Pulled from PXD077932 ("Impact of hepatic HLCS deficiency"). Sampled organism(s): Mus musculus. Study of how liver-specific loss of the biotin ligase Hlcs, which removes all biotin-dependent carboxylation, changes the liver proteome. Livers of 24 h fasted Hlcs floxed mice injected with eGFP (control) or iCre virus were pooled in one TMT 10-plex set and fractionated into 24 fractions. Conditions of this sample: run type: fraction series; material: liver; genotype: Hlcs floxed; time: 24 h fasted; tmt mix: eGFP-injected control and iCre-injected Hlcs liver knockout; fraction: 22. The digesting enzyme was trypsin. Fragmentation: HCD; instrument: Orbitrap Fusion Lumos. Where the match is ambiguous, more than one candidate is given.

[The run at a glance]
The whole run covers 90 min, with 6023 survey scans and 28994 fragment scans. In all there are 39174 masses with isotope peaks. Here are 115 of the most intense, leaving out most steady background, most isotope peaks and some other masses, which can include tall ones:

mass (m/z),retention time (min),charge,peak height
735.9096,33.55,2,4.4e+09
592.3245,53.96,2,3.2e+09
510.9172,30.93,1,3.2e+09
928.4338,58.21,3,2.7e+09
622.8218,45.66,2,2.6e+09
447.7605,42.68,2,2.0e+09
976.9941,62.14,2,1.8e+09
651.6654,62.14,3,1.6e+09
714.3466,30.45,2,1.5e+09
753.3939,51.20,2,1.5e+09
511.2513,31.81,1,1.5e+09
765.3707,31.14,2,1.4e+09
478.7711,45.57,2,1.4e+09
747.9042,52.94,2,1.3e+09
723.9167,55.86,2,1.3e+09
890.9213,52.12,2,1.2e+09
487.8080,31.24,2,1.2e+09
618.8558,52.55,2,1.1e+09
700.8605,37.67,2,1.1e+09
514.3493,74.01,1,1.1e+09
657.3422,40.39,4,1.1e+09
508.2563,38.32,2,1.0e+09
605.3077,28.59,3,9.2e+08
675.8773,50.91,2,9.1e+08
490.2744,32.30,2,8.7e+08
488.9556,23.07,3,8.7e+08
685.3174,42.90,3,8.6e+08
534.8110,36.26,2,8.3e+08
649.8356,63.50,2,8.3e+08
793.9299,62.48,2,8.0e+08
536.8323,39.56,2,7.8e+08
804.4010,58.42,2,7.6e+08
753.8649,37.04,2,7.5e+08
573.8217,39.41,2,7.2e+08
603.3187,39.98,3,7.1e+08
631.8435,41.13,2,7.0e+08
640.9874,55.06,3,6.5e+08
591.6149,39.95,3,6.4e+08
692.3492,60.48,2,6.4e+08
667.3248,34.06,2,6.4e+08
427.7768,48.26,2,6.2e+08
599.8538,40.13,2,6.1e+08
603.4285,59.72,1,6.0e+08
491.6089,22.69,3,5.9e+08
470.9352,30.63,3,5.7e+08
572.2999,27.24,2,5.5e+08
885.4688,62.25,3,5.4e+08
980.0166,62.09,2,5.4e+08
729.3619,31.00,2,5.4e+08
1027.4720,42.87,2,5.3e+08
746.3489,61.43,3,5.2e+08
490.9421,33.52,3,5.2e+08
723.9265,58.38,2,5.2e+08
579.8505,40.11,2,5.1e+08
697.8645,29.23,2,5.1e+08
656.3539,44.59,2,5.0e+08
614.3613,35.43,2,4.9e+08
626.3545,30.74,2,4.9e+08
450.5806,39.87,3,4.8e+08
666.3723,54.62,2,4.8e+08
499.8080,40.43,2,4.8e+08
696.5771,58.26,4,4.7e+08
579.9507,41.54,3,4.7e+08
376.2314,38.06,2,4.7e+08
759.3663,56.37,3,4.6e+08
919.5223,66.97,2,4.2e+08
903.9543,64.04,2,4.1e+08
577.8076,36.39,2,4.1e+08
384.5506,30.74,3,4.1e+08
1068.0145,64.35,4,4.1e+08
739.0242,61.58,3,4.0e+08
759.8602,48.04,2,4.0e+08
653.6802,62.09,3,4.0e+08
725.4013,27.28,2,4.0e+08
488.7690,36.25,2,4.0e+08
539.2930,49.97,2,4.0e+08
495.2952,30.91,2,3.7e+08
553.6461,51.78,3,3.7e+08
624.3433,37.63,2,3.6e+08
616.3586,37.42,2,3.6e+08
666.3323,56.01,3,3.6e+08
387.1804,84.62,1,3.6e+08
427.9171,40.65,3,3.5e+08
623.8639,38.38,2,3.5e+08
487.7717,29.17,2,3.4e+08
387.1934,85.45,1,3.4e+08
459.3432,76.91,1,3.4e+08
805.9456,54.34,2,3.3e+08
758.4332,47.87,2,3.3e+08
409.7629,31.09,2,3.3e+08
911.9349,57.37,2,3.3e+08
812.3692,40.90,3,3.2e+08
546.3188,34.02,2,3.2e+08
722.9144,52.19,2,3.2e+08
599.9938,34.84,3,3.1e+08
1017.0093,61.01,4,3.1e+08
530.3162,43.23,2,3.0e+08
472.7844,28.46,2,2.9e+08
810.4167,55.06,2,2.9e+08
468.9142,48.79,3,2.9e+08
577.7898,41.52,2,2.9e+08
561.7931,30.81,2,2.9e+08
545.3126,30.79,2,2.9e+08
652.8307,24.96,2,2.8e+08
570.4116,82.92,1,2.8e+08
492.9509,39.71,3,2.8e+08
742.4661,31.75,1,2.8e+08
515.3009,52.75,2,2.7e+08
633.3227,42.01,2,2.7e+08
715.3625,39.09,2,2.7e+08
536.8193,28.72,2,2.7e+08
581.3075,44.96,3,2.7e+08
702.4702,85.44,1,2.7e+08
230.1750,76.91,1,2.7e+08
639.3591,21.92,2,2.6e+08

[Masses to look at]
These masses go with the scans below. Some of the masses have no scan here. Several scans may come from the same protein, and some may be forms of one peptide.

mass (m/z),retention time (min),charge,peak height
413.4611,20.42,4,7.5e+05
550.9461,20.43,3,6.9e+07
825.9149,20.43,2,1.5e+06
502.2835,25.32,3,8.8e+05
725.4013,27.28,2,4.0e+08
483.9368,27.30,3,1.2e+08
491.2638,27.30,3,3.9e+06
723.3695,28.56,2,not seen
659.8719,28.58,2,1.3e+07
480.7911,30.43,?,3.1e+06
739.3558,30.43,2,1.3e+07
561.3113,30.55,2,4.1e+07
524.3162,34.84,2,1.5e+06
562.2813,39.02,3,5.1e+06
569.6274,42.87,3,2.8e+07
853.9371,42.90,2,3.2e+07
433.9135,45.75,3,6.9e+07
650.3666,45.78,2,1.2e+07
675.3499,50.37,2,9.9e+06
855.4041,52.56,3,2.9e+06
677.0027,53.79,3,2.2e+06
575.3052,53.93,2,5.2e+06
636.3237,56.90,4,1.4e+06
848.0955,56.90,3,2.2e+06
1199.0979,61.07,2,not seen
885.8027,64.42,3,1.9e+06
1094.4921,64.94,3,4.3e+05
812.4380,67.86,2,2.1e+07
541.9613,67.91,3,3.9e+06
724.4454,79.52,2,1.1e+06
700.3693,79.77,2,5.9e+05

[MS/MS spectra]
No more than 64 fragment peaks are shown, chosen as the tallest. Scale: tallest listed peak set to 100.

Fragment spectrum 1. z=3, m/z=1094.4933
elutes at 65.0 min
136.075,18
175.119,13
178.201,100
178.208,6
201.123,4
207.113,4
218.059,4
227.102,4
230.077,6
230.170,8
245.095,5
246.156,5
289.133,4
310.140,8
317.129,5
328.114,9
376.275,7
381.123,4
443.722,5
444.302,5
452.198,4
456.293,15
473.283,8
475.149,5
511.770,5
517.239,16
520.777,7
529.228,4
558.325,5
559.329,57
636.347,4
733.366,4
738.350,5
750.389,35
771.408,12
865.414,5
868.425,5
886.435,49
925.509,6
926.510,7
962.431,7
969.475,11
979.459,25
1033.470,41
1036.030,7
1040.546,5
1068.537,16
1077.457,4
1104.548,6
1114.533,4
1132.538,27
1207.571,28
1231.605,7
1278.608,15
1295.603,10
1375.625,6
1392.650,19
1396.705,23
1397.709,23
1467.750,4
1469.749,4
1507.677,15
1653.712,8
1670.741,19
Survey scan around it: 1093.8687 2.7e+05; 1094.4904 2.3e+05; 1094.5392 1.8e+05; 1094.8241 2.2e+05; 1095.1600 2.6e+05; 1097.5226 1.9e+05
Peaks accounted for: 136.075 = imm. Y, 175.119 = y1+, 218.059 = int. C[Carbamidomethyl]G, 230.077 = int. DN, 230.170 = intact tag, 246.156 = y2+, 317.129 = int. C[Carbamidomethyl]GV, 328.114 = int. DPD, 381.123 = int. YC[Carbamidomethyl]G, 444.302 = b2+, 473.283 = y4+, 475.149 = int. PDDM[Oxidation], 559.329 = b3+, 636.347 = y5+, 733.366 = y6-NH3+, 750.389 = y6+, 771.408 = b5+, 865.414 = y7+, 868.425 = b6-H2O+, 886.435 = b6+, 962.431 = y8-NH3+, 969.475 = b7-CH4SO+, 979.459 = y8+, 1033.470 = b7+, 1068.537 = b8-CH4SO+, 1077.457 = y9-NH3+, 1104.548 = a8+, 1114.533 = b8-H2O+, 1132.538 = b8+, 1207.571 = y10+, 1231.605 = b9-CH4SO+, 1278.608 = y11+, 1295.603 = b9+, 1375.625 = y12-NH3+, 1392.650 = y12+, 1507.677 = y13+, 1653.712 = y14-NH3+, 1670.741 = y14+
Candidate sequences:
1. [TMT6plex]-TLDPDDM[Oxidation]VYC[Carbamidomethyl]GVYDNALDNDNYNLAR (99%)

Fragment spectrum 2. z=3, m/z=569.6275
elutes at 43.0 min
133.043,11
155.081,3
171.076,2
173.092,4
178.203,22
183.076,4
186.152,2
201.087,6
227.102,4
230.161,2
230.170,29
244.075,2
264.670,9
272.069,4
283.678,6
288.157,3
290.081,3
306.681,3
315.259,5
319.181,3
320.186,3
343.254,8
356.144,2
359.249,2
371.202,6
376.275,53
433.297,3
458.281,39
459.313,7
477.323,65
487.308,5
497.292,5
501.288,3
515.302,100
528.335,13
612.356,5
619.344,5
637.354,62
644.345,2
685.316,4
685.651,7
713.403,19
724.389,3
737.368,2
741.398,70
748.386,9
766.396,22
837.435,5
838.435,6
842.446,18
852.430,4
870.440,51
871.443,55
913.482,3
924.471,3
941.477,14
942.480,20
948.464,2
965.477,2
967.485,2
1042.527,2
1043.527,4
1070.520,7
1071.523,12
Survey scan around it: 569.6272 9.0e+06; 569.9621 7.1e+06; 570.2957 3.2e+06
Peaks accounted for: 133.043 = imm. C(cam), 155.081 = int. GP, 173.092 = int. EA-CO, 183.076 = int. EA-H2O, 201.087 = int. EA, 227.102 = int. PE, 230.161 = y2-H2O++, 230.170 = intact tag, 272.069 = int. EC[Carbamidomethyl]-H2O, 290.081 = int. EC[Carbamidomethyl], 315.259 = a1+, 319.181 = y3++, 343.254 = b1+, 356.144 = int. PEE, 359.249 = y1-NH3+, 376.275 = y1+, 458.281 = b2+, 459.313 = y2-H2O+, 477.323 = y2+, 487.308 = a3+, 497.292 = b3-H2O+, 515.302 = b3+, 612.356 = b4+, 619.344 = y3-H2O+, 637.354 = y3+, 713.403 = a5+, 741.398 = b5+, 748.386 = y4-H2O+, 766.396 = y4+, 837.435 = y5+, 842.446 = a6+, 852.430 = b6-H2O+, 870.440 = b6+, 871.443 = b6+ 13C, 913.482 = a7+, 941.477 = b7+, 948.464 = y6-H2O+, 1042.527 = a8+, 1070.520 = b8+
Candidate sequences:
1. [TMT6plex]-LDGPEEAEC[Carbamidomethyl]TK[TMT6plex] (99%)

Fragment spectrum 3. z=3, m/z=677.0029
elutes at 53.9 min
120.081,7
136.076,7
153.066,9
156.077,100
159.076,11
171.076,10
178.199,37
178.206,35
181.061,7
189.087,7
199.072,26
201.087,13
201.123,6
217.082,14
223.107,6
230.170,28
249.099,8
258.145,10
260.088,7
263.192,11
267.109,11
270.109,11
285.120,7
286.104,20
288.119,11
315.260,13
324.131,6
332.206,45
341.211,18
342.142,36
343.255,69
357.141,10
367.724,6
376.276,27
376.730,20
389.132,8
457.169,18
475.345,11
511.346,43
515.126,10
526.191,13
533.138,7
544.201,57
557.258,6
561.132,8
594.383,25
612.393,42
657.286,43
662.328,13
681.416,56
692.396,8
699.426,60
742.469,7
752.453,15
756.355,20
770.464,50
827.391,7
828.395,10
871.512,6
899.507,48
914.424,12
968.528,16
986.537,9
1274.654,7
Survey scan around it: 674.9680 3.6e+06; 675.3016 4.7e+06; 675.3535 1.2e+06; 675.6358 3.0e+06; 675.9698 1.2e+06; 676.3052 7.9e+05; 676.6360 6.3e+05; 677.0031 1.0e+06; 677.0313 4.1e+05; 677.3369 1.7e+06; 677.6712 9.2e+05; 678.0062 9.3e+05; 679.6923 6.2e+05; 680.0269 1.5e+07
Peaks accounted for: 156.077 = y1+, 159.076 = int. SA, 171.076 = int. TS-H2O, 189.087 = int. TS, 199.072 = int. ES-H2O, 201.087 = int. AE, 201.123 = int. IS, 217.082 = int. ES, 230.170 = intact tag, 258.145 = int. SAV, 260.088 = int. SDG, 267.109 = y2-H2O+, 270.109 = int. SAE-H2O, 285.120 = y2+, 288.119 = int. SAE, 315.260 = a1+, 324.131 = y3-H2O+, 342.142 = y3+, 343.255 = b1+, 389.132 = int. SDGE, 457.169 = y4+, 511.346 = b3+, 526.191 = y5-H2O+, 544.201 = y5+, 557.258 = int. PATSAE, 594.383 = b4-H2O+, 612.393 = b4+, 657.286 = y6+, 681.416 = b5-H2O+, 699.426 = b5+, 742.469 = a6+, 752.453 = b6-H2O+, 756.355 = y7+, 770.464 = b6+, 827.391 = y8+, 871.512 = a7+, 899.507 = b7+, 914.424 = y9+, 968.528 = b8-H2O+, 986.537 = b8+
Candidate sequences:
1. [TMT6plex]-LPATSAESESAVISDGEH (99%)

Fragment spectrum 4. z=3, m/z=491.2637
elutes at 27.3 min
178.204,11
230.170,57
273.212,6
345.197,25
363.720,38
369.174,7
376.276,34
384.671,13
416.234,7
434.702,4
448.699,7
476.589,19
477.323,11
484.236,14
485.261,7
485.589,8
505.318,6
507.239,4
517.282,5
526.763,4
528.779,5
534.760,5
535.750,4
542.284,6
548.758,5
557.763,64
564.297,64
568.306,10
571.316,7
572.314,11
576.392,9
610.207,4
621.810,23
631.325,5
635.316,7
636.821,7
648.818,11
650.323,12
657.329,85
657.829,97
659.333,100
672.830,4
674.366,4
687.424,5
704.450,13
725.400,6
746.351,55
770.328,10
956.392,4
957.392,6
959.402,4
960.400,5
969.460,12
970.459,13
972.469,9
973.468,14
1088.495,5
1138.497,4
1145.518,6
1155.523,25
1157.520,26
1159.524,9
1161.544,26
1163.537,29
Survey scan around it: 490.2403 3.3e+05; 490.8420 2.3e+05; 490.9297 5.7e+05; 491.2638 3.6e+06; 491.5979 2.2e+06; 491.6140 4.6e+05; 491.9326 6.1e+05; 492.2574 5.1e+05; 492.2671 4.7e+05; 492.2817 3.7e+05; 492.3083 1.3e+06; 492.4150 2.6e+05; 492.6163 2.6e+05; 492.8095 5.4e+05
Peaks accounted for: 230.170 = intact tag, 345.197 = b1+, 376.276 = y1+, 416.234 = b2+, 477.323 = y2+, 485.261 = precursor-H2O+++, 485.589 = precursor-NH3+++, 517.282 = b3+, 528.779 = y7++, 564.297 = y8++, 576.392 = y3+, 631.325 = b4+, 687.424 = y4-NH3+, 704.450 = y4+
Candidate sequences:
1. [TMT6plex]-DATNDQVTK[TMT6plex] with a sodium ion in place of a proton (+21.982 Da); the site is not settled (90%)

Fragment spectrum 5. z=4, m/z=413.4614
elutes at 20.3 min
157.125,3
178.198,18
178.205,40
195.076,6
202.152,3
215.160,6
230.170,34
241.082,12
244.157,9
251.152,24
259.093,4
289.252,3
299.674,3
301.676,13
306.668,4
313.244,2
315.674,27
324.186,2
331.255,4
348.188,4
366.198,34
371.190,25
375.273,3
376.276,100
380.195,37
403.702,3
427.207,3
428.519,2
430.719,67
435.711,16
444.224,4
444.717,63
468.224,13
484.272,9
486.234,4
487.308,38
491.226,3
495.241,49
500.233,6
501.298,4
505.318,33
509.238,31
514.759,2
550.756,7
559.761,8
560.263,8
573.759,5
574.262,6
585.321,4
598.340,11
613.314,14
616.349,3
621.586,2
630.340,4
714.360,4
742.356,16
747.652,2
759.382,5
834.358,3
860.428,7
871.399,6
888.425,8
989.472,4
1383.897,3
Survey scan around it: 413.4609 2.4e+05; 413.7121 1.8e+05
Peaks accounted for: 230.170 = intact tag, 241.082 = int. EE-H2O, 244.157 = y2-H2O++, 251.152 = b2++, 259.093 = int. EE, 306.668 = b3-H2O++, 315.674 = b3++, 371.190 = b4-H2O++, 376.276 = y1+, 380.195 = b4++, 435.711 = b5-H2O++, 444.717 = b5++, 484.272 = b2-NH3+, 487.308 = y2-H2O+, 500.233 = b6-H2O++, 501.298 = b2+, 505.318 = y2+, 509.238 = b6++, 573.759 = b7++, 574.262 = b7++ 13C, 613.314 = b3-NH3+, 616.349 = y3-H2O+, 630.340 = b3+, 742.356 = b4-NH3+, 759.382 = b4+, 860.428 = a5+, 871.399 = b5-NH3+, 888.425 = b5+
Candidate sequences:
1. [TMT6plex]-RDEEEEEEK[TMT6plex] (99%)

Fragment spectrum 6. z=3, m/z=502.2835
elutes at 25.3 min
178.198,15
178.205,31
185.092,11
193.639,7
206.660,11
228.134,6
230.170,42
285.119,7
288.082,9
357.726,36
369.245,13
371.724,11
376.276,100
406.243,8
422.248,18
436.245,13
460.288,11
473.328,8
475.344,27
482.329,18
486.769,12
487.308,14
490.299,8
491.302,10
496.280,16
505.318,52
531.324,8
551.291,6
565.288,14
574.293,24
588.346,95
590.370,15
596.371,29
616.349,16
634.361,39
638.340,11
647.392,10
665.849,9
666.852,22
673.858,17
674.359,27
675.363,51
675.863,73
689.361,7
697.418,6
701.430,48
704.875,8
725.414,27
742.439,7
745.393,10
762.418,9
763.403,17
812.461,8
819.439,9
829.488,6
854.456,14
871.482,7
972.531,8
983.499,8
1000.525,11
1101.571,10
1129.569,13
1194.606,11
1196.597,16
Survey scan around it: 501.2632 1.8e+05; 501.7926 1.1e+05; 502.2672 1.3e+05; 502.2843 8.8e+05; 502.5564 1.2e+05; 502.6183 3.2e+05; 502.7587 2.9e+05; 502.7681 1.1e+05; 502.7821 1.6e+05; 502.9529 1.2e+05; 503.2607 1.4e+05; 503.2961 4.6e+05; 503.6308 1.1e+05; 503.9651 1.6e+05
Peaks accounted for: 193.639 = b1++, 230.170 = intact tag, 371.724 = b4++, 376.276 = y1+, 436.245 = b5++, 482.329 = b2-NH3+, 487.308 = y2-H2O+, 496.280 = precursor-H2O+++, 505.318 = y2+, 565.288 = b7++, 596.371 = b3-NH3+, 616.349 = y3-H2O+, 634.361 = y3+, 725.414 = b4-NH3+, 742.439 = b4+, 745.393 = y4-H2O+, 763.403 = y4+, 854.456 = b5-NH3+, 871.482 = b5+, 972.531 = a6+, 983.499 = b6-NH3+, 1000.525 = b6+, 1101.571 = y7-H2O+, 1129.569 = b7+
Candidate sequences:
1. [TMT6plex]-RINEEEEK[TMT6plex] (99%)

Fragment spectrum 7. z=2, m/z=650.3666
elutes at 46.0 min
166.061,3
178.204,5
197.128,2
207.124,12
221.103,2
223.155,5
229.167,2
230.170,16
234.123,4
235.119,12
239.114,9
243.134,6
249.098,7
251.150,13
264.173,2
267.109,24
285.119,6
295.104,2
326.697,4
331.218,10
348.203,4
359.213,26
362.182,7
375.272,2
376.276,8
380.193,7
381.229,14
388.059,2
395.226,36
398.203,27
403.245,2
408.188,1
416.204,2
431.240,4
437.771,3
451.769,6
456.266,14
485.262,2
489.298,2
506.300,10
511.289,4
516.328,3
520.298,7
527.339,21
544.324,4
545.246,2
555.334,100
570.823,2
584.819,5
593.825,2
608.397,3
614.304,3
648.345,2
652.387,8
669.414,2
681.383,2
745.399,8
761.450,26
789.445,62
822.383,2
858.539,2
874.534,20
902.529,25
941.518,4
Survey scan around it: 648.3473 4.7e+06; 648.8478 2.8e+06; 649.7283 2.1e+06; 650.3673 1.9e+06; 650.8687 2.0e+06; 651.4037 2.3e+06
Peaks accounted for: 197.128 = int. PV, 207.124 = int. PH-CO, 223.155 = int. HL-CO, 230.170 = intact tag, 235.119 = int. PH, 239.114 = int. HE-CO, 243.134 = y2-H2O+, 249.098 = int. HE-H2O, 251.150 = int. HL, 267.109 = int. HE, 331.218 = a1+, 348.203 = int. PHL, 359.213 = b1+, 380.193 = y3-H2O+, 395.226 = b5++, 398.203 = y3+, 431.240 = int. PVPH, 451.769 = b6++, 456.266 = b2+, 485.262 = int. PHLH, 511.289 = y4+, 520.298 = b7++, 527.339 = a3+, 544.324 = int. PVPHL, 555.334 = b3+, 584.819 = b8++, 614.304 = int. PHLHE, 648.345 = y5+, 652.387 = b4+, 681.383 = int. PVPHLH, 745.399 = y6+, 761.450 = a5+, 789.445 = b5+, 874.534 = a6+, 902.529 = b6+, 941.518 = y8+
Candidate sequences:
1. [TMT6plex]-EPVPHLHEL (99%)

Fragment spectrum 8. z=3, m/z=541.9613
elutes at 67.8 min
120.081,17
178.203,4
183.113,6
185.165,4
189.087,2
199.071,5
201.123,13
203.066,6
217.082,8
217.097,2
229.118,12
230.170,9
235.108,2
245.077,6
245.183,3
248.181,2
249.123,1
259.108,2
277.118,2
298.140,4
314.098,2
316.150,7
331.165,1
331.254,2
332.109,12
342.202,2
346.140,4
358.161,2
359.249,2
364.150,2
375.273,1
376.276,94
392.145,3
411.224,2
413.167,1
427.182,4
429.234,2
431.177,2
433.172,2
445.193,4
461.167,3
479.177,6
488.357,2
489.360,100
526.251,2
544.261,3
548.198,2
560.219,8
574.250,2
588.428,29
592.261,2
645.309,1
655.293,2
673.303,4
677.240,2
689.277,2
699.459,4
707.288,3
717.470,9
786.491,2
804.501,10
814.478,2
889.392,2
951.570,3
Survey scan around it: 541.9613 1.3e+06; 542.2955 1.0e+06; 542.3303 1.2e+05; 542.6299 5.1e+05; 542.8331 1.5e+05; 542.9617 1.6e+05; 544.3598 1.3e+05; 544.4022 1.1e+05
Peaks accounted for: 120.081 = imm. F, 189.087 = int. SE-CO, 199.071 = int. SE-H2O, 201.123 = a2+, 203.066 = int. SD, 217.082 = int. SE, 217.097 = int. FS-H2O, 229.118 = b2+, 230.170 = intact tag, 235.108 = int. FS, 245.077 = int. DE, 245.183 = y2++, 249.123 = int. EF-CO, 259.108 = int. EF-H2O, 277.118 = int. EF, 298.140 = int. DIS-H2O, 314.098 = int. SDE-H2O, 316.150 = int. DIS, 332.109 = int. SDE, 342.202 = b3+, 346.140 = int. EFS-H2O, 359.249 = y1-NH3+, 364.150 = int. EFS, 376.276 = y1+, 392.145 = int. DEF, 411.224 = b4-H2O+, 429.234 = b4+, 431.177 = int. DISD, 445.193 = int. ISDE, 479.177 = int. SDEF, 489.360 = y2+, 526.251 = b5-H2O+, 544.261 = b5+, 588.428 = y3+, 645.309 = a6+, 655.293 = b6-H2O+, 673.303 = b6+, 699.459 = y4-H2O+, 717.470 = y4+, 786.491 = y5-H2O+, 804.501 = y5+, 889.392 = b8-H2O+, 951.570 = y6+
Candidate sequences:
1. LDISDEFSEVIK[TMT6plex] (99%)

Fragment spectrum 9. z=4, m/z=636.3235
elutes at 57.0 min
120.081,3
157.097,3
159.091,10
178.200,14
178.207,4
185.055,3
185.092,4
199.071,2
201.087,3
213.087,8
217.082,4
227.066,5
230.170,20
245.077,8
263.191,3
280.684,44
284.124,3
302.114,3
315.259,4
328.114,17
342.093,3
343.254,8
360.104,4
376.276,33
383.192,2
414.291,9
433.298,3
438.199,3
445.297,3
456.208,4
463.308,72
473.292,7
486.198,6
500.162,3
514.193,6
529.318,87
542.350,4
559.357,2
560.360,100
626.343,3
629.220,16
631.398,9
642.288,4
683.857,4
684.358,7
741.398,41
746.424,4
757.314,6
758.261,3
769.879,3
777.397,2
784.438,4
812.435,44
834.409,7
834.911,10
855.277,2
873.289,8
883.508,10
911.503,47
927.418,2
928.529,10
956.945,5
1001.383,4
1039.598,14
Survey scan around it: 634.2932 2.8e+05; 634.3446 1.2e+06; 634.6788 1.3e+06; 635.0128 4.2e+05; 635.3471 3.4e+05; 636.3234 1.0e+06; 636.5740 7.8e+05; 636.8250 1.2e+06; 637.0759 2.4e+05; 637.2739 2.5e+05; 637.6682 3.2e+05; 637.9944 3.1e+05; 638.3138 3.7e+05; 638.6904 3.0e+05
Peaks accounted for: 159.091 = imm. W, 230.170 = intact tag, 280.684 = y3++, 284.124 = int. ADP, 328.114 = int. DPD, 342.093 = int. DED-H2O, 360.104 = int. DED, 376.276 = y1+, 383.192 = int. PDAV, 445.297 = y2-H2O+, 463.308 = y2+, 514.193 = int. PDDW, 542.350 = y3-H2O+, 560.360 = y3+, 626.343 = b10++, 629.220 = int. PDDWD, 631.398 = y4+, 683.857 = b11++, 746.424 = y5+, 758.261 = int. PDDWDE, 834.409 = b13++, 834.911 = b13++ 13C, 1039.598 = b8+
Candidate sequences:
1. IADPDAVK[TMT6plex]PDDWDEDAPSK[TMT6plex] (99%)

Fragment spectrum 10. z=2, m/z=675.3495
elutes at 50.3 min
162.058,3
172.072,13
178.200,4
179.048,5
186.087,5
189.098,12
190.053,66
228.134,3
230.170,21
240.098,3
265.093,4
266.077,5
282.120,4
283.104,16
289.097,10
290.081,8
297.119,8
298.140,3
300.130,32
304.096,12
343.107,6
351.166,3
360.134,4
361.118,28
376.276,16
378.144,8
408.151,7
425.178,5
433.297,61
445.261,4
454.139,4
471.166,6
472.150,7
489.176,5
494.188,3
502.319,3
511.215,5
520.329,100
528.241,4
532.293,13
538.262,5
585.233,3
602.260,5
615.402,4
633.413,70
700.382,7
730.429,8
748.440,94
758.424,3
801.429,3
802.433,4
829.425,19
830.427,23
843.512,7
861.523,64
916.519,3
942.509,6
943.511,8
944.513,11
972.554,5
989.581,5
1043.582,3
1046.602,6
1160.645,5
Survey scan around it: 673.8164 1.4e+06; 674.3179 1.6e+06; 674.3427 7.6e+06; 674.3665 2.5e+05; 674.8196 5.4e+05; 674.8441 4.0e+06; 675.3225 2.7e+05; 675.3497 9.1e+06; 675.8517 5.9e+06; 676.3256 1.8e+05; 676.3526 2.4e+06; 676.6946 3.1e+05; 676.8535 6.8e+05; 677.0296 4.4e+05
Peaks accounted for: 162.058 = a1+, 172.072 = int. NG, 186.087 = int. GQ, 190.053 = b1+, 230.170 = intact tag, 240.098 = b2-CH4SO+, 297.119 = b3-CH4SO+, 300.130 = int. NGQ, 304.096 = b2+, 343.107 = b3-H2O+, 361.118 = b3+, 376.276 = y1+, 425.178 = b4-CH4SO+, 433.297 = y2+, 471.166 = b4-H2O+, 472.150 = b4-NH3+, 489.176 = b4+, 502.319 = y3-H2O+, 520.329 = y3+, 538.262 = b5-CH4SO+, 585.233 = b5-NH3+, 602.260 = b5+, 615.402 = y4-H2O+, 633.413 = y4+, 730.429 = y5-H2O+, 748.440 = y5+, 843.512 = y6-H2O+, 861.523 = y6+, 972.554 = y7-NH3+, 989.581 = y7+, 1046.602 = y8+, 1160.645 = y9+
Candidate sequences:
1. [Acetyl]-M[Oxidation]NGQLDLSGK[TMT6plex] (99%)

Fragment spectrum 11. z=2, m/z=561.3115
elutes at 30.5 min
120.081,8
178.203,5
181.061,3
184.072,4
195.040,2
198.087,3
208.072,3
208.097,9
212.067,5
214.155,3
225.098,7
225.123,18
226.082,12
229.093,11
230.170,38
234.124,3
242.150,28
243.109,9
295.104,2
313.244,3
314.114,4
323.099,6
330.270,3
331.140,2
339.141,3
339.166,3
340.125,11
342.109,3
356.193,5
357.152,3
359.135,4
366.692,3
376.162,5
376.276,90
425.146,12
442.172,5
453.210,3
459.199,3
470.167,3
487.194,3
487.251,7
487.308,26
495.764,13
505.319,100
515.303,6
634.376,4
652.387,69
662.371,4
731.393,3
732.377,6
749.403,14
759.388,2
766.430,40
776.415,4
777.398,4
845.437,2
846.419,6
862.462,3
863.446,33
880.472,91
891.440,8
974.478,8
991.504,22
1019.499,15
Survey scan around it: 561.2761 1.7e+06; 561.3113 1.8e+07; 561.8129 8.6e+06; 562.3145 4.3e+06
Peaks accounted for: 120.081 = imm. F, 214.155 = a2+, 225.123 = b2-NH3+, 229.093 = int. NN, 230.170 = intact tag, 242.150 = b2+, 243.109 = int. QN, 339.166 = b3-NH3+, 356.193 = b3+, 357.152 = int. QNN, 376.162 = int. NNF, 376.276 = y1+, 453.210 = b4-NH3+, 487.308 = y2-H2O+, 495.764 = y6-H2O++, 505.319 = y2+, 634.376 = y3-H2O+, 652.387 = y3+, 749.403 = y4-NH3+, 766.430 = y4+, 862.462 = y5-H2O+, 863.446 = y5-NH3+, 880.472 = y5+, 991.504 = y6-NH3+
Candidate sequences:
1. IQNNFEK[TMT6plex] (99%)

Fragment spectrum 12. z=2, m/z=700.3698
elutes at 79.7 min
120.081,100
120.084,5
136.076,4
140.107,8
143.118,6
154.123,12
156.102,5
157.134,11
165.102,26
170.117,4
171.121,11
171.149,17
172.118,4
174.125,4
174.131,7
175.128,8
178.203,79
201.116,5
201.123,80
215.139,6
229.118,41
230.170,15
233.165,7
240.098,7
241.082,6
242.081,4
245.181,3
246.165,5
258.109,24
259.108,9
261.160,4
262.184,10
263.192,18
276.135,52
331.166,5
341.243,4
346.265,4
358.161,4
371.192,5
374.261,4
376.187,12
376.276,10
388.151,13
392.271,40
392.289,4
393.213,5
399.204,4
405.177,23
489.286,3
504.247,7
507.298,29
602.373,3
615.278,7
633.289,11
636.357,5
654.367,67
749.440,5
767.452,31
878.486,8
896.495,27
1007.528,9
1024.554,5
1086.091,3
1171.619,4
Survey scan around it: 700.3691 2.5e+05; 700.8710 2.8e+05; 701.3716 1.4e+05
Peaks accounted for: 120.081 = imm. F, 136.076 = imm. Y, 201.123 = a2+, 229.118 = b2+, 230.170 = intact tag, 233.165 = int. IF-CO, 240.098 = int. QE-H2O, 258.109 = int. QE, 261.160 = int. IF, 276.135 = int. FQ, 371.192 = int. QEI, 376.187 = b3+, 376.276 = y1+, 405.177 = int. FQE, 504.247 = b4+, 615.278 = b5-H2O+, 633.289 = b5+, 636.357 = y3-H2O+, 654.367 = y3+, 749.440 = y4-H2O+, 767.452 = y4+, 878.486 = y5-H2O+, 896.495 = y5+, 1007.528 = y6-NH3+, 1024.554 = y6+, 1171.619 = y7+
Candidate sequences:
1. DIFQEIYDK[TMT6plex] (99%)

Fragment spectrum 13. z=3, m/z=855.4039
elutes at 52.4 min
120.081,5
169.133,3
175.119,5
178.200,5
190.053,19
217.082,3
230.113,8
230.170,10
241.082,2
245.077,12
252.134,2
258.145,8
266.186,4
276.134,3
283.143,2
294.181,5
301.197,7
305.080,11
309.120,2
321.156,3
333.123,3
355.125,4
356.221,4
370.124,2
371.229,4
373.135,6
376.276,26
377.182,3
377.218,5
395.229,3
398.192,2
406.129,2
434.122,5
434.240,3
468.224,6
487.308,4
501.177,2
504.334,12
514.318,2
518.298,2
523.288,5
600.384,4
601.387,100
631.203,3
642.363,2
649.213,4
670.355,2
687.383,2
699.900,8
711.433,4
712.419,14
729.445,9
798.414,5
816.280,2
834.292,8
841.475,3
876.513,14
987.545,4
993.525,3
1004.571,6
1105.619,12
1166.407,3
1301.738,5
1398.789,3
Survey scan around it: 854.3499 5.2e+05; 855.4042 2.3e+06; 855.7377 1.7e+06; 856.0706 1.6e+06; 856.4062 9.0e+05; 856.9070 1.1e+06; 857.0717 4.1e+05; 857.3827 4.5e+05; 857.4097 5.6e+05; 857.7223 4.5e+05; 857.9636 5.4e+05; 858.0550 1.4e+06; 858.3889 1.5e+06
Peaks accounted for: 120.081 = imm. F, 190.053 = b1+, 217.082 = int. DE-CO, 230.113 = int. TQ, 230.170 = intact tag, 241.082 = b2-CH4SO+, 245.077 = int. DE, 252.134 = int. GPP, 276.134 = int. QF, 294.181 = int. PPV, 301.197 = y3++, 305.080 = b2+, 333.123 = int. QGM[Oxidation], 355.125 = int. DEQ-H2O, 370.124 = b3-CH4SO+, 373.135 = int. DEQ, 376.276 = y1+, 377.182 = int. TQF, 395.229 = int. PPVT, 406.129 = a3+, 434.122 = b3+, 487.308 = y2-NH3+, 504.334 = y2+, 523.288 = int. PPVTQ, 601.387 = y3+, 631.203 = b5-H2O+, 642.363 = y9-H2O++, 649.213 = b5+, 670.355 = int. PPVTQF, 699.900 = y10++, 711.433 = y4-H2O+, 712.419 = y4-NH3+, 729.445 = y4+, 816.280 = b7-H2O+, 834.292 = b7+, 876.513 = y5+, 987.545 = y6-NH3+, 1004.571 = y6+, 1105.619 = y7+, 1166.407 = b10+, 1301.738 = y9+, 1398.789 = y10+
Candidate sequences:
1. [Acetyl]-M[Oxidation]DEQSQGM[Oxidation]QGPPVTQFQPQK[TMT6plex] (99%)

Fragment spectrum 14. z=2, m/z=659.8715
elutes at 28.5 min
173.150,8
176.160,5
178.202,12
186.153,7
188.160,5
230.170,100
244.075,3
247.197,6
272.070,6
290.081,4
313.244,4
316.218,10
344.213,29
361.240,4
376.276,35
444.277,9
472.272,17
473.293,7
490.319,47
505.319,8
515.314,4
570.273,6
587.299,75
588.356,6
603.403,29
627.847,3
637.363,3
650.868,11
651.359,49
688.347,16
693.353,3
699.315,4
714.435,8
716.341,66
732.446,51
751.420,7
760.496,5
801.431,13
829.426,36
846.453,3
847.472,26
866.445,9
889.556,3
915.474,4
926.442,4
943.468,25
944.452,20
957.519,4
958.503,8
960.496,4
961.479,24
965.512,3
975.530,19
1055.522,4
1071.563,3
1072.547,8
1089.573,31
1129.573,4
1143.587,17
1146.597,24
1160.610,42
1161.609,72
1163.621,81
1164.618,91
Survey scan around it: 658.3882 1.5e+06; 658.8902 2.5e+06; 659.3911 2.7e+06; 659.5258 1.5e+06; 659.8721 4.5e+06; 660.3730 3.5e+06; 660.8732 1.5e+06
Peaks accounted for: 230.170 = intact tag, 316.218 = a1+, 344.213 = b1+, 376.276 = y1+, 444.277 = a2+, 472.272 = b2+, 473.293 = y2-NH3+, 490.319 = y2+, 570.273 = b3-NH3+, 587.299 = b3+, 603.403 = y3+, 650.868 = precursor-H2O++, 651.359 = precursor-NH3++, 688.347 = a4+, 699.315 = b4-NH3+, 714.435 = y4-H2O+, 716.341 = b4+, 732.446 = y4+, 801.431 = a5+, 829.426 = b5+, 847.472 = y5+, 915.474 = a6+, 926.442 = b6-NH3+, 943.468 = b6+, 957.519 = y6-H2O+, 958.503 = y6-NH3+, 975.530 = y6+
Candidate sequences:
1. [TMT6plex]-NQDEINK[TMT6plex] (99%)

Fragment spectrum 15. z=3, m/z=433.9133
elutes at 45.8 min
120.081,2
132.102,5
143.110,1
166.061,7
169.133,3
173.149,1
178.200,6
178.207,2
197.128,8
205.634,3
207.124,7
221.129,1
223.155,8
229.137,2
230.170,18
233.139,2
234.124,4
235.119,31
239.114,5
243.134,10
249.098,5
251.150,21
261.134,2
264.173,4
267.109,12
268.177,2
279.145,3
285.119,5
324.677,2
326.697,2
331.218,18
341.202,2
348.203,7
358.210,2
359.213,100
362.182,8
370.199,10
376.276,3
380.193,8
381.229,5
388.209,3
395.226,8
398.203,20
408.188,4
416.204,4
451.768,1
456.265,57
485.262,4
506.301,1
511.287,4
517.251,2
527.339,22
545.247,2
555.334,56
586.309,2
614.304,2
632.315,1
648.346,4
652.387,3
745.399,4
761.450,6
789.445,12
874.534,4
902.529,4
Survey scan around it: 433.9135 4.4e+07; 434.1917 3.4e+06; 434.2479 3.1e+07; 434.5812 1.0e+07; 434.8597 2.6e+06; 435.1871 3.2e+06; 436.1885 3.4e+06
Same neutral mass as scan 7, at another charge and at about the same time. Recurring here: that scan's b5+, b5++, b6+, b6++, y3+, y4+, y5+ and y6+.
Peaks accounted for: 132.102 = y1+, 169.133 = int. PV-CO, 197.128 = int. PV, 207.124 = int. PH-CO, 223.155 = int. HL-CO, 230.170 = intact tag, 235.119 = int. PH, 239.114 = int. HE-CO, 243.134 = y2-H2O+, 249.098 = int. HE-H2O, 251.150 = int. HL, 267.109 = int. HE, 324.677 = y5++, 331.218 = a1+, 348.203 = int. PHL, 359.213 = b1+, 380.193 = y3-H2O+, 388.209 = int. HLH, 395.226 = b5++, 398.203 = y3+, 451.768 = b6++, 456.265 = b2+, 485.262 = int. PHLH, 511.287 = y4+, 517.251 = int. HLHE, 527.339 = a3+, 555.334 = b3+, 614.304 = int. PHLHE, 648.346 = y5+, 652.387 = b4+, 745.399 = y6+, 761.450 = a5+, 789.445 = b5+, 874.534 = a6+, 902.529 = b6+
Candidate sequences:
1. [TMT6plex]-EPVPHLHEL (99%)

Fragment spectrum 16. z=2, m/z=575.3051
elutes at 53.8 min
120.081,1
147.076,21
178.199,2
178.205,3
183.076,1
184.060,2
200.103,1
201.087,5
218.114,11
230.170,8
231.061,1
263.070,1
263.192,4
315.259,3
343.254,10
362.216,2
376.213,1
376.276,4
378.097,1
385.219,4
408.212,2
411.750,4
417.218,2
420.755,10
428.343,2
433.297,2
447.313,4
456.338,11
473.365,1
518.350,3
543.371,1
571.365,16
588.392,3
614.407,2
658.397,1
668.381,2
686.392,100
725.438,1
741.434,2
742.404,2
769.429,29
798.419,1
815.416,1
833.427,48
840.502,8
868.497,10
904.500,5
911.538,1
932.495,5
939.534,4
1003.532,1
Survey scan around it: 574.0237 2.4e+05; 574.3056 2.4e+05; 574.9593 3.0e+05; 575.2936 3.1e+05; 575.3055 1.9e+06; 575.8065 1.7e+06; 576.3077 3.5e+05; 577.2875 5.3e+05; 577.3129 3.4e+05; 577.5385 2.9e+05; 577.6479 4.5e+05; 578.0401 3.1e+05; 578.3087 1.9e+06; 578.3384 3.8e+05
Peaks accounted for: 147.076 = y1+, 200.103 = y2-H2O+, 201.087 = y2-NH3+, 218.114 = y2+, 230.170 = intact tag, 231.061 = int. DD, 263.070 = int. DM[Oxidation], 315.259 = a1+, 343.254 = b1+, 378.097 = int. DDM[Oxidation], 428.343 = a2+, 456.338 = b2+, 543.371 = a3+, 571.365 = b3+, 658.397 = a4+, 668.381 = b4-H2O+, 686.392 = b4+, 769.429 = b5-CH4SO+, 815.416 = b5-H2O+, 833.427 = b5+, 868.497 = b6-CH4SO+, 904.500 = a6+, 932.495 = b6+, 939.534 = b7-CH4SO+, 1003.532 = b7+
Candidate sequences:
1. [TMT6plex]-LIDDM[Oxidation]VAQ (99%)

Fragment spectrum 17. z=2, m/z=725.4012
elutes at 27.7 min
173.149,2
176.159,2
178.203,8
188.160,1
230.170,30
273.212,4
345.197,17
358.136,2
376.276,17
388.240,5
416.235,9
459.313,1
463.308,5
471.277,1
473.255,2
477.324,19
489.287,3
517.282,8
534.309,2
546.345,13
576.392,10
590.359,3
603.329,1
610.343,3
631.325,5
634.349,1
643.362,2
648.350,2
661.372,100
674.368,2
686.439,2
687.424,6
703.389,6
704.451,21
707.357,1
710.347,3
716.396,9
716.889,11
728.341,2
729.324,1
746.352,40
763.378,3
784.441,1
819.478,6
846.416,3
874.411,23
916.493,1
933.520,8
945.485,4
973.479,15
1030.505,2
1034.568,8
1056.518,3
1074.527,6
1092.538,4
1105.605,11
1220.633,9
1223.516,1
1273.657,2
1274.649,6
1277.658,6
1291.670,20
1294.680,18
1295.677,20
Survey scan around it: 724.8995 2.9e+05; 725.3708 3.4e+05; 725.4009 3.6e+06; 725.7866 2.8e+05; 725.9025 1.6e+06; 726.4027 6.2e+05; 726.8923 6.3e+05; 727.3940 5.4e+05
Relative to scan 4, the neutral mass is about 21.98 Da lighter. The peaks in common include scan 4's b1+, b2+, b3+, b4+, y1+, y2+, y3+ and y4+.
Peaks accounted for: 230.170 = intact tag, 345.197 = b1+, 358.136 = int. NDQ, 376.276 = y1+, 388.240 = a2+, 416.235 = b2+, 459.313 = y2-H2O+, 477.324 = y2+, 489.287 = a3+, 517.282 = b3+, 576.392 = y3+, 603.329 = a4+, 631.325 = b4+, 686.439 = y4-H2O+, 687.424 = y4-NH3+, 704.451 = y4+, 716.396 = precursor-H2O++, 716.889 = precursor-NH3++, 728.341 = b5-H2O+, 729.324 = b5-NH3+, 746.352 = b5+, 819.478 = y5+, 846.416 = a6+, 874.411 = b6+, 916.493 = y6-NH3+, 933.520 = y6+, 945.485 = a7+, 973.479 = b7+, 1034.568 = y7+, 1056.518 = b8-H2O+, 1074.527 = b8+, 1105.605 = y8+
Candidate sequences:
1. [TMT6plex]-DATNDQVTK[TMT6plex] (99%)

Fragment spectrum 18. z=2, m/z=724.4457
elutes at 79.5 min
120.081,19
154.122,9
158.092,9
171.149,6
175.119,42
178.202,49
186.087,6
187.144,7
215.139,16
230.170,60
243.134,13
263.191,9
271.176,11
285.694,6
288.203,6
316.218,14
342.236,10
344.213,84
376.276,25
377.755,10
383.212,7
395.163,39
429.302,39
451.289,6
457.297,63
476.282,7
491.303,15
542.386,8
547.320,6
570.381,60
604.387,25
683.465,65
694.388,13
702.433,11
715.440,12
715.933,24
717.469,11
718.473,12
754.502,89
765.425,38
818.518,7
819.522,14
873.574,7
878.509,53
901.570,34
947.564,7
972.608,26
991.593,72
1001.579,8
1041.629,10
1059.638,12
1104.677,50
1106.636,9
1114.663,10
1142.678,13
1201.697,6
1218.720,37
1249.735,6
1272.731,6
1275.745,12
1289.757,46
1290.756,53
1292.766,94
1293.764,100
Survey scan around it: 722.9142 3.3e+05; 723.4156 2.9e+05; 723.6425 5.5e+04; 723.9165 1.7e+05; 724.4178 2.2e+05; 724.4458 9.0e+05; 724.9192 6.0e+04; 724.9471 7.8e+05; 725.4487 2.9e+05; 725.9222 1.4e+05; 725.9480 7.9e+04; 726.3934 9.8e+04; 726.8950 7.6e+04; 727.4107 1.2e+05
Peaks accounted for: 120.081 = imm. F, 158.092 = y1-NH3+, 175.119 = y1+, 187.144 = int. TL-CO, 215.139 = int. TL, 230.170 = intact tag, 271.176 = y2-NH3+, 288.203 = y2+, 316.218 = a1+, 344.213 = b1+, 383.212 = y7++, 429.302 = a2+, 457.297 = b2+, 476.282 = y4+, 542.386 = a3+, 547.320 = y5+, 570.381 = b3+, 683.465 = b4+, 694.388 = y6+, 715.440 = precursor-H2O++, 715.933 = precursor-NH3++, 754.502 = b5+, 765.425 = y7+, 873.574 = a6+, 878.509 = y8+, 901.570 = b6+, 972.608 = b7+, 991.593 = y9+, 1041.629 = b8-H2O+, 1059.638 = b8+, 1104.677 = y10+, 1142.678 = b9-H2O+
Candidate sequences:
1. [TMT6plex]-NIILAFASTLR (99%)

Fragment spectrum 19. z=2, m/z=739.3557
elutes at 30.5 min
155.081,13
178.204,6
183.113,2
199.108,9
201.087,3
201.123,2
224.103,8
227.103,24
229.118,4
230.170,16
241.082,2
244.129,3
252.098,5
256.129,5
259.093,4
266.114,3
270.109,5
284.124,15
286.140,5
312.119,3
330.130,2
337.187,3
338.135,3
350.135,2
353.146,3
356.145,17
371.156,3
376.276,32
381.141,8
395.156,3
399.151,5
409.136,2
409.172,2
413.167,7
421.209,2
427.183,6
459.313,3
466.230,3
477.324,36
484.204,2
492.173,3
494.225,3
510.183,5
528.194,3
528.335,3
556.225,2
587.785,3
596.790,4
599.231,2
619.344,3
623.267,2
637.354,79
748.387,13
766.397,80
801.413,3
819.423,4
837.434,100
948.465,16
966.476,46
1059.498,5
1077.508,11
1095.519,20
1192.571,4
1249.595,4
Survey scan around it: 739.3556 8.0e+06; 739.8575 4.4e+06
Compared with scan 2, the neutral mass is about 229.16 Da lighter. The peaks in common include that scan's y1+, y2+, y3+, y4+ and y5+. Moved by the same mass: that scan's b2+ to 229.118, b3+ to 286.140.
Peaks accounted for: 155.081 = int. GP, 199.108 = int. PE-CO, 201.087 = int. EA, 201.123 = a2+, 227.103 = int. PE, 229.118 = b2+, 230.170 = intact tag, 241.082 = int. EE-H2O, 259.093 = int. EE, 266.114 = int. GPE-H2O, 270.109 = int. DGP, 284.124 = int. GPE, 286.140 = b3+, 312.119 = int. EEA-H2O, 330.130 = int. EEA, 338.135 = int. PEE-H2O, 356.145 = int. PEE, 376.276 = y1+, 399.151 = int. DGPE, 413.167 = int. GPEE, 427.183 = int. PEEA, 459.313 = y2-H2O+, 477.324 = y2+, 494.225 = b5-H2O+, 556.225 = int. PEEAE, 587.785 = y8-H2O++, 596.790 = y8++, 619.344 = y3-H2O+, 623.267 = b6-H2O+, 637.354 = y3+, 748.387 = y4-H2O+, 766.397 = y4+, 819.423 = y5-H2O+, 837.434 = y5+, 948.465 = y6-H2O+, 966.476 = y6+, 1077.508 = y7-H2O+, 1095.519 = y7+, 1192.571 = y8+, 1249.595 = y9+
Candidate sequences:
1. LDGPEEAEC[Carbamidomethyl]TK[TMT6plex] (99%)

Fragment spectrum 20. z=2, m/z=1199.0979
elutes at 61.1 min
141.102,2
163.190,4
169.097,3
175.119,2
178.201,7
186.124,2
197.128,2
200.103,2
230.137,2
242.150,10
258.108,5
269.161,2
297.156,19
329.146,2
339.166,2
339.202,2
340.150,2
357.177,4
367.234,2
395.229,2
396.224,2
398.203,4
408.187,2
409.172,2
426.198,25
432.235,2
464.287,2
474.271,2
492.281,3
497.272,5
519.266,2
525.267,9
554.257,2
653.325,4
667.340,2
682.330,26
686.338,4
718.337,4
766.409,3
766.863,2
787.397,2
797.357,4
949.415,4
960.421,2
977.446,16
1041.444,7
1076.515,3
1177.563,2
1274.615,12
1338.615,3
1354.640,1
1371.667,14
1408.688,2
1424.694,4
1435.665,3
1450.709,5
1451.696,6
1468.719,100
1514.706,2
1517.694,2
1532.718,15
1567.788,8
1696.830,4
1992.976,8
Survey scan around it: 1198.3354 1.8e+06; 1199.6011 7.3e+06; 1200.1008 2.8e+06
Peaks accounted for: 175.119 = y1+, 242.150 = b3+, 297.156 = int. PAQ, 329.146 = int. AQE, 339.166 = int. QEV-H2O, 357.177 = int. QEV, 395.229 = int. PPTV, 396.224 = int. VPAQ, 426.198 = int. PAQE, 432.235 = y3+, 492.281 = int. PPPTV, 519.266 = y4+, 525.267 = int. PAQEV, 682.330 = y5+, 686.338 = y12-CH4SO++, 718.337 = y12++, 766.409 = b8+, 766.863 = y13++, 797.357 = y6+, 977.446 = y8-CH4SO+, 1041.444 = y8+, 1076.515 = y9-CH4SO+, 1177.563 = y10-CH4SO+, 1274.615 = y11-CH4SO+, 1338.615 = y11+, 1371.667 = y12-CH4SO+, 1435.665 = y12+, 1468.719 = y13-CH4SO+, 1514.706 = y13-H2O+, 1532.718 = y13+, 1567.788 = y14-CH4SO+, 1696.830 = y15-CH4SO+, 1992.976 = y18-CH4SO+
Candidate sequences:
1. GAIVPAQEVPPPTVPM[Oxidation]DYSWAR (95%)

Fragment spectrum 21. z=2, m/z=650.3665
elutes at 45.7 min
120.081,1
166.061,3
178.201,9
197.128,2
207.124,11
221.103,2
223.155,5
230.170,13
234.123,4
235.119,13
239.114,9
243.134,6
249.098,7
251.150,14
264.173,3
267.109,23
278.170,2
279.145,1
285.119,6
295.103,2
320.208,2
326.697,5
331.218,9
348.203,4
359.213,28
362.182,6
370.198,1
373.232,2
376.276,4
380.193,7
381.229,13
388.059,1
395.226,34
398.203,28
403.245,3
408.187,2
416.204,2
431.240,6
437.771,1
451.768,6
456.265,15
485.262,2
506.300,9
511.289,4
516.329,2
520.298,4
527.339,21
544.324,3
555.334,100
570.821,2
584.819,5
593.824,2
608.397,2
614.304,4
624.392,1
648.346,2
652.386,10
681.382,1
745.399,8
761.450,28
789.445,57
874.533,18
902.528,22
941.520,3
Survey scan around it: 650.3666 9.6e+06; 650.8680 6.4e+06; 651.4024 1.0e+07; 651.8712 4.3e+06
The same precursor as scan 7 and at about the same time. The peaks in common include scan 7's b6++, b7++, b8++, y3+, y4+, y5+, y6+ and y8+.
Peaks accounted for: 197.128 = int. PV, 207.124 = int. PH-CO, 223.155 = int. HL-CO, 230.170 = intact tag, 235.119 = int. PH, 239.114 = int. HE-CO, 243.134 = y2-H2O+, 249.098 = int. HE-H2O, 251.150 = int. HL, 267.109 = int. HE, 331.218 = a1+, 348.203 = int. PHL, 359.213 = b1+, 380.193 = y3-H2O+, 395.226 = b5++, 398.203 = y3+, 431.240 = int. PVPH, 451.768 = b6++, 456.265 = b2+, 485.262 = int. PHLH, 511.289 = y4+, 520.298 = b7++, 527.339 = a3+, 544.324 = int. PVPHL, 555.334 = b3+, 584.819 = b8++, 614.304 = int. PHLHE, 624.392 = a4+, 648.346 = y5+, 652.386 = b4+, 681.382 = int. PVPHLH, 745.399 = y6+, 761.450 = a5+, 789.445 = b5+, 874.533 = a6+, 902.528 = b6+, 941.520 = y8+
Candidate sequences:
1. [TMT6plex]-EPVPHLHEL (99%)

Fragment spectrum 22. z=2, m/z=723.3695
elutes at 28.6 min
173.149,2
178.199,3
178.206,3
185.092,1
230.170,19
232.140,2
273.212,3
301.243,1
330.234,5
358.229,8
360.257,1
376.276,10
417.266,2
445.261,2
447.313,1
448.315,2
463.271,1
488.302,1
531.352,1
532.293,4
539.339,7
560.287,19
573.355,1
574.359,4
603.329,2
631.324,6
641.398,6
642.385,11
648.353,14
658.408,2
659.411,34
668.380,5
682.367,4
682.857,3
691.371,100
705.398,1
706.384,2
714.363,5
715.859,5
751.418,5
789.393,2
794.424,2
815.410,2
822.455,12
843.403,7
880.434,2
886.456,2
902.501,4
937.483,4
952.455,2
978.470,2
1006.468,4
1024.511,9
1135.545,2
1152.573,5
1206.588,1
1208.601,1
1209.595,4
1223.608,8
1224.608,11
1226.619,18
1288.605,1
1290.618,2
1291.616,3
Peaks accounted for: 230.170 = intact tag, 330.234 = a1+, 358.229 = b1+, 376.276 = y1+, 417.266 = a2+, 445.261 = b2+, 532.293 = a3+, 539.339 = y2+, 560.287 = b3+, 603.329 = a4+, 631.324 = b4+, 668.380 = y3+, 691.371 = precursor-CH4SO++, 714.363 = precursor-H2O++, 751.418 = y4-CH4SO+, 815.410 = y4+, 822.455 = y5-CH4SO+, 843.403 = b6-CH4SO+, 886.456 = y5+, 937.483 = y6-CH4SO+, 1006.468 = b7-CH4SO+, 1024.511 = y7-CH4SO+
Candidate sequences:
1. [TMT6plex]-QSN[Deamidated]AM[Oxidation]EYK[TMT6plex] (99%)

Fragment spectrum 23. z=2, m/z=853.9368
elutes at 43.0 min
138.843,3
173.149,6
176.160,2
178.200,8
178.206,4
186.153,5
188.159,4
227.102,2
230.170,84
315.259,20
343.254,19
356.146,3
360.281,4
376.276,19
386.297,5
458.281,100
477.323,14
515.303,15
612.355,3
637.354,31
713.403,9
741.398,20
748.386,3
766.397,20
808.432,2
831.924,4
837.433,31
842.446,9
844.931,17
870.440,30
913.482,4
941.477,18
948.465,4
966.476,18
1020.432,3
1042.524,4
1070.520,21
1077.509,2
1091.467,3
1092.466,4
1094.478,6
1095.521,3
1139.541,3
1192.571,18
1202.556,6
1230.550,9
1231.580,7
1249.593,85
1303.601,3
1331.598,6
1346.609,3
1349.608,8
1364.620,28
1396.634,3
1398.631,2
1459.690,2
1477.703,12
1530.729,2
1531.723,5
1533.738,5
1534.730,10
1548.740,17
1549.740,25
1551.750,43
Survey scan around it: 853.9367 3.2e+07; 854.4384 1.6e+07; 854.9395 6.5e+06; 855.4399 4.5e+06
Same neutral mass as scan 2, in a different charge state and at about the same time. Shared peaks include that scan's b6+, b7+, b8+, y1+, y2+, y3+, y4+ and y5+.
Peaks accounted for: 227.102 = int. PE, 230.170 = intact tag, 315.259 = a1+, 343.254 = b1+, 356.146 = int. PEE, 376.276 = y1+, 458.281 = b2+, 477.323 = y2+, 515.303 = b3+, 612.355 = b4+, 637.354 = y3+, 713.403 = a5+, 741.398 = b5+, 748.386 = y4-H2O+, 766.397 = y4+, 837.433 = y5+, 842.446 = a6+, 844.931 = precursor-H2O++, 870.440 = b6+, 913.482 = a7+, 941.477 = b7+, 948.465 = y6-H2O+, 966.476 = y6+, 1042.524 = a8+, 1070.520 = b8+, 1077.509 = y7-H2O+, 1095.521 = y7+, 1192.571 = y8+, 1202.556 = a9+, 1230.550 = b9+, 1231.580 = y9-H2O+, 1249.593 = y9+, 1303.601 = a10+, 1331.598 = b10+, 1346.609 = y10-H2O+, 1364.620 = y10+
Candidate sequences:
1. [TMT6plex]-LDGPEEAEC[Carbamidomethyl]TK[TMT6plex] (99%)

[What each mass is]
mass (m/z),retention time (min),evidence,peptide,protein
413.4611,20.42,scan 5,[TMT6plex]-RDEEEEEEK[TMT6plex],Canx
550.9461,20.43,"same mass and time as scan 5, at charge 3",[TMT6plex]-RDEEEEEEK[TMT6plex],Canx
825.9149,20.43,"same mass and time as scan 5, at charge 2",[TMT6plex]-RDEEEEEEK[TMT6plex],Canx
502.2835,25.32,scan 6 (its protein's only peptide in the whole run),[TMT6plex]-RINEEEEK[TMT6plex],Srek1ip1 (rests on one peptide)
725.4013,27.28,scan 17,[TMT6plex]-DATNDQVTK[TMT6plex],Idh1
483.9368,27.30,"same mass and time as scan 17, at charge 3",[TMT6plex]-DATNDQVTK[TMT6plex],Idh1
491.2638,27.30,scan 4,"[TMT6plex]-DATNDQVTK[TMT6plex] and a sodium ion in place of a proton (+21.982 Da), position not fixed by the fragments",Idh1
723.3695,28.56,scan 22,[TMT6plex]-QSN[Deamidated]AM[Oxidation]EYK[TMT6plex],Canx
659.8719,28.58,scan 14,[TMT6plex]-NQDEINK[TMT6plex],Tfg
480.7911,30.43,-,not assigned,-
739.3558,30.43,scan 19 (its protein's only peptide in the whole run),LDGPEEAEC[Carbamidomethyl]TK[TMT6plex],Apoh (rests on one peptide)
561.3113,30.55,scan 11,IQNNFEK[TMT6plex],Agl
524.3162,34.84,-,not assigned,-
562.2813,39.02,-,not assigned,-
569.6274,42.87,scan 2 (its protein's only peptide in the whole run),[TMT6plex]-LDGPEEAEC[Carbamidomethyl]TK[TMT6plex],Apoh (rests on one peptide)
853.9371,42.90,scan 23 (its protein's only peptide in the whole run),[TMT6plex]-LDGPEEAEC[Carbamidomethyl]TK[TMT6plex],Apoh (rests on one peptide)
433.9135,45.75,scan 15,[TMT6plex]-EPVPHLHEL,Pm20d1
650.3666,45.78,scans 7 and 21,[TMT6plex]-EPVPHLHEL,Pm20d1
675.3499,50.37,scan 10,[Acetyl]-M[Oxidation]NGQLDLSGK[TMT6plex],Tfg
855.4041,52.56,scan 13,[Acetyl]-M[Oxidation]DEQSQGM[Oxidation]QGPPVTQFQPQK[TMT6plex],Nek7
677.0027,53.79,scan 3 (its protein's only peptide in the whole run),[TMT6plex]-LPATSAESESAVISDGEH,Hmgcs1 (or a close relative) (rests on one peptide)
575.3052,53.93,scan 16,[TMT6plex]-LIDDM[Oxidation]VAQ,Idh1 (or a close relative)
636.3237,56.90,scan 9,IADPDAVK[TMT6plex]PDDWDEDAPSK[TMT6plex],Canx
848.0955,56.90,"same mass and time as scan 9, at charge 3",IADPDAVK[TMT6plex]PDDWDEDAPSK[TMT6plex],Canx
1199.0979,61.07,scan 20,GAIVPAQEVPPPTVPM[Oxidation]DYSWAR,Acly
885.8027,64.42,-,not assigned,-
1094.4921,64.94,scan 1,[TMT6plex]-TLDPDDM[Oxidation]VYC[Carbamidomethyl]GVYDNALDNDNYNLAR,Agl
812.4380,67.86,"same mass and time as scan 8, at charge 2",LDISDEFSEVIK[TMT6plex],Ehd3 (or a close relative)
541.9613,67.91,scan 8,LDISDEFSEVIK[TMT6plex],Ehd3 (or a close relative)
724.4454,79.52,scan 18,[TMT6plex]-NIILAFASTLR,Agl
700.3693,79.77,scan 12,DIFQEIYDK[TMT6plex],Idh1

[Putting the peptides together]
- Scans 1, 11 and 18: 3 peptides of Glycogen debranching enzyme (Agl, F8VPN4). These scans cover residues 1122-1132, 1331-1337 and 1416-1441 of its 1532 residues.
- Scans 4, 12, 16 and 17: 3 peptides of Isocitrate dehydrogenase [NADP] cytoplasmic (Idh1, O88844). These scans cover residues 50-58, 225-233 and 250-257 of its 414 residues. 1 of the peptides could also come from a close relative.
- Scans 5, 9 and 22: 3 peptides of Calnexin (Canx, P35564). These scans cover residues 294-312, 509-516 and 538-546 of its 591 residues.
- Scans 10 and 14: 2 peptides of TFG protein (Tfg, Q9Z1A1). These scans cover residues 1-10 and 174-180 of its 397 residues.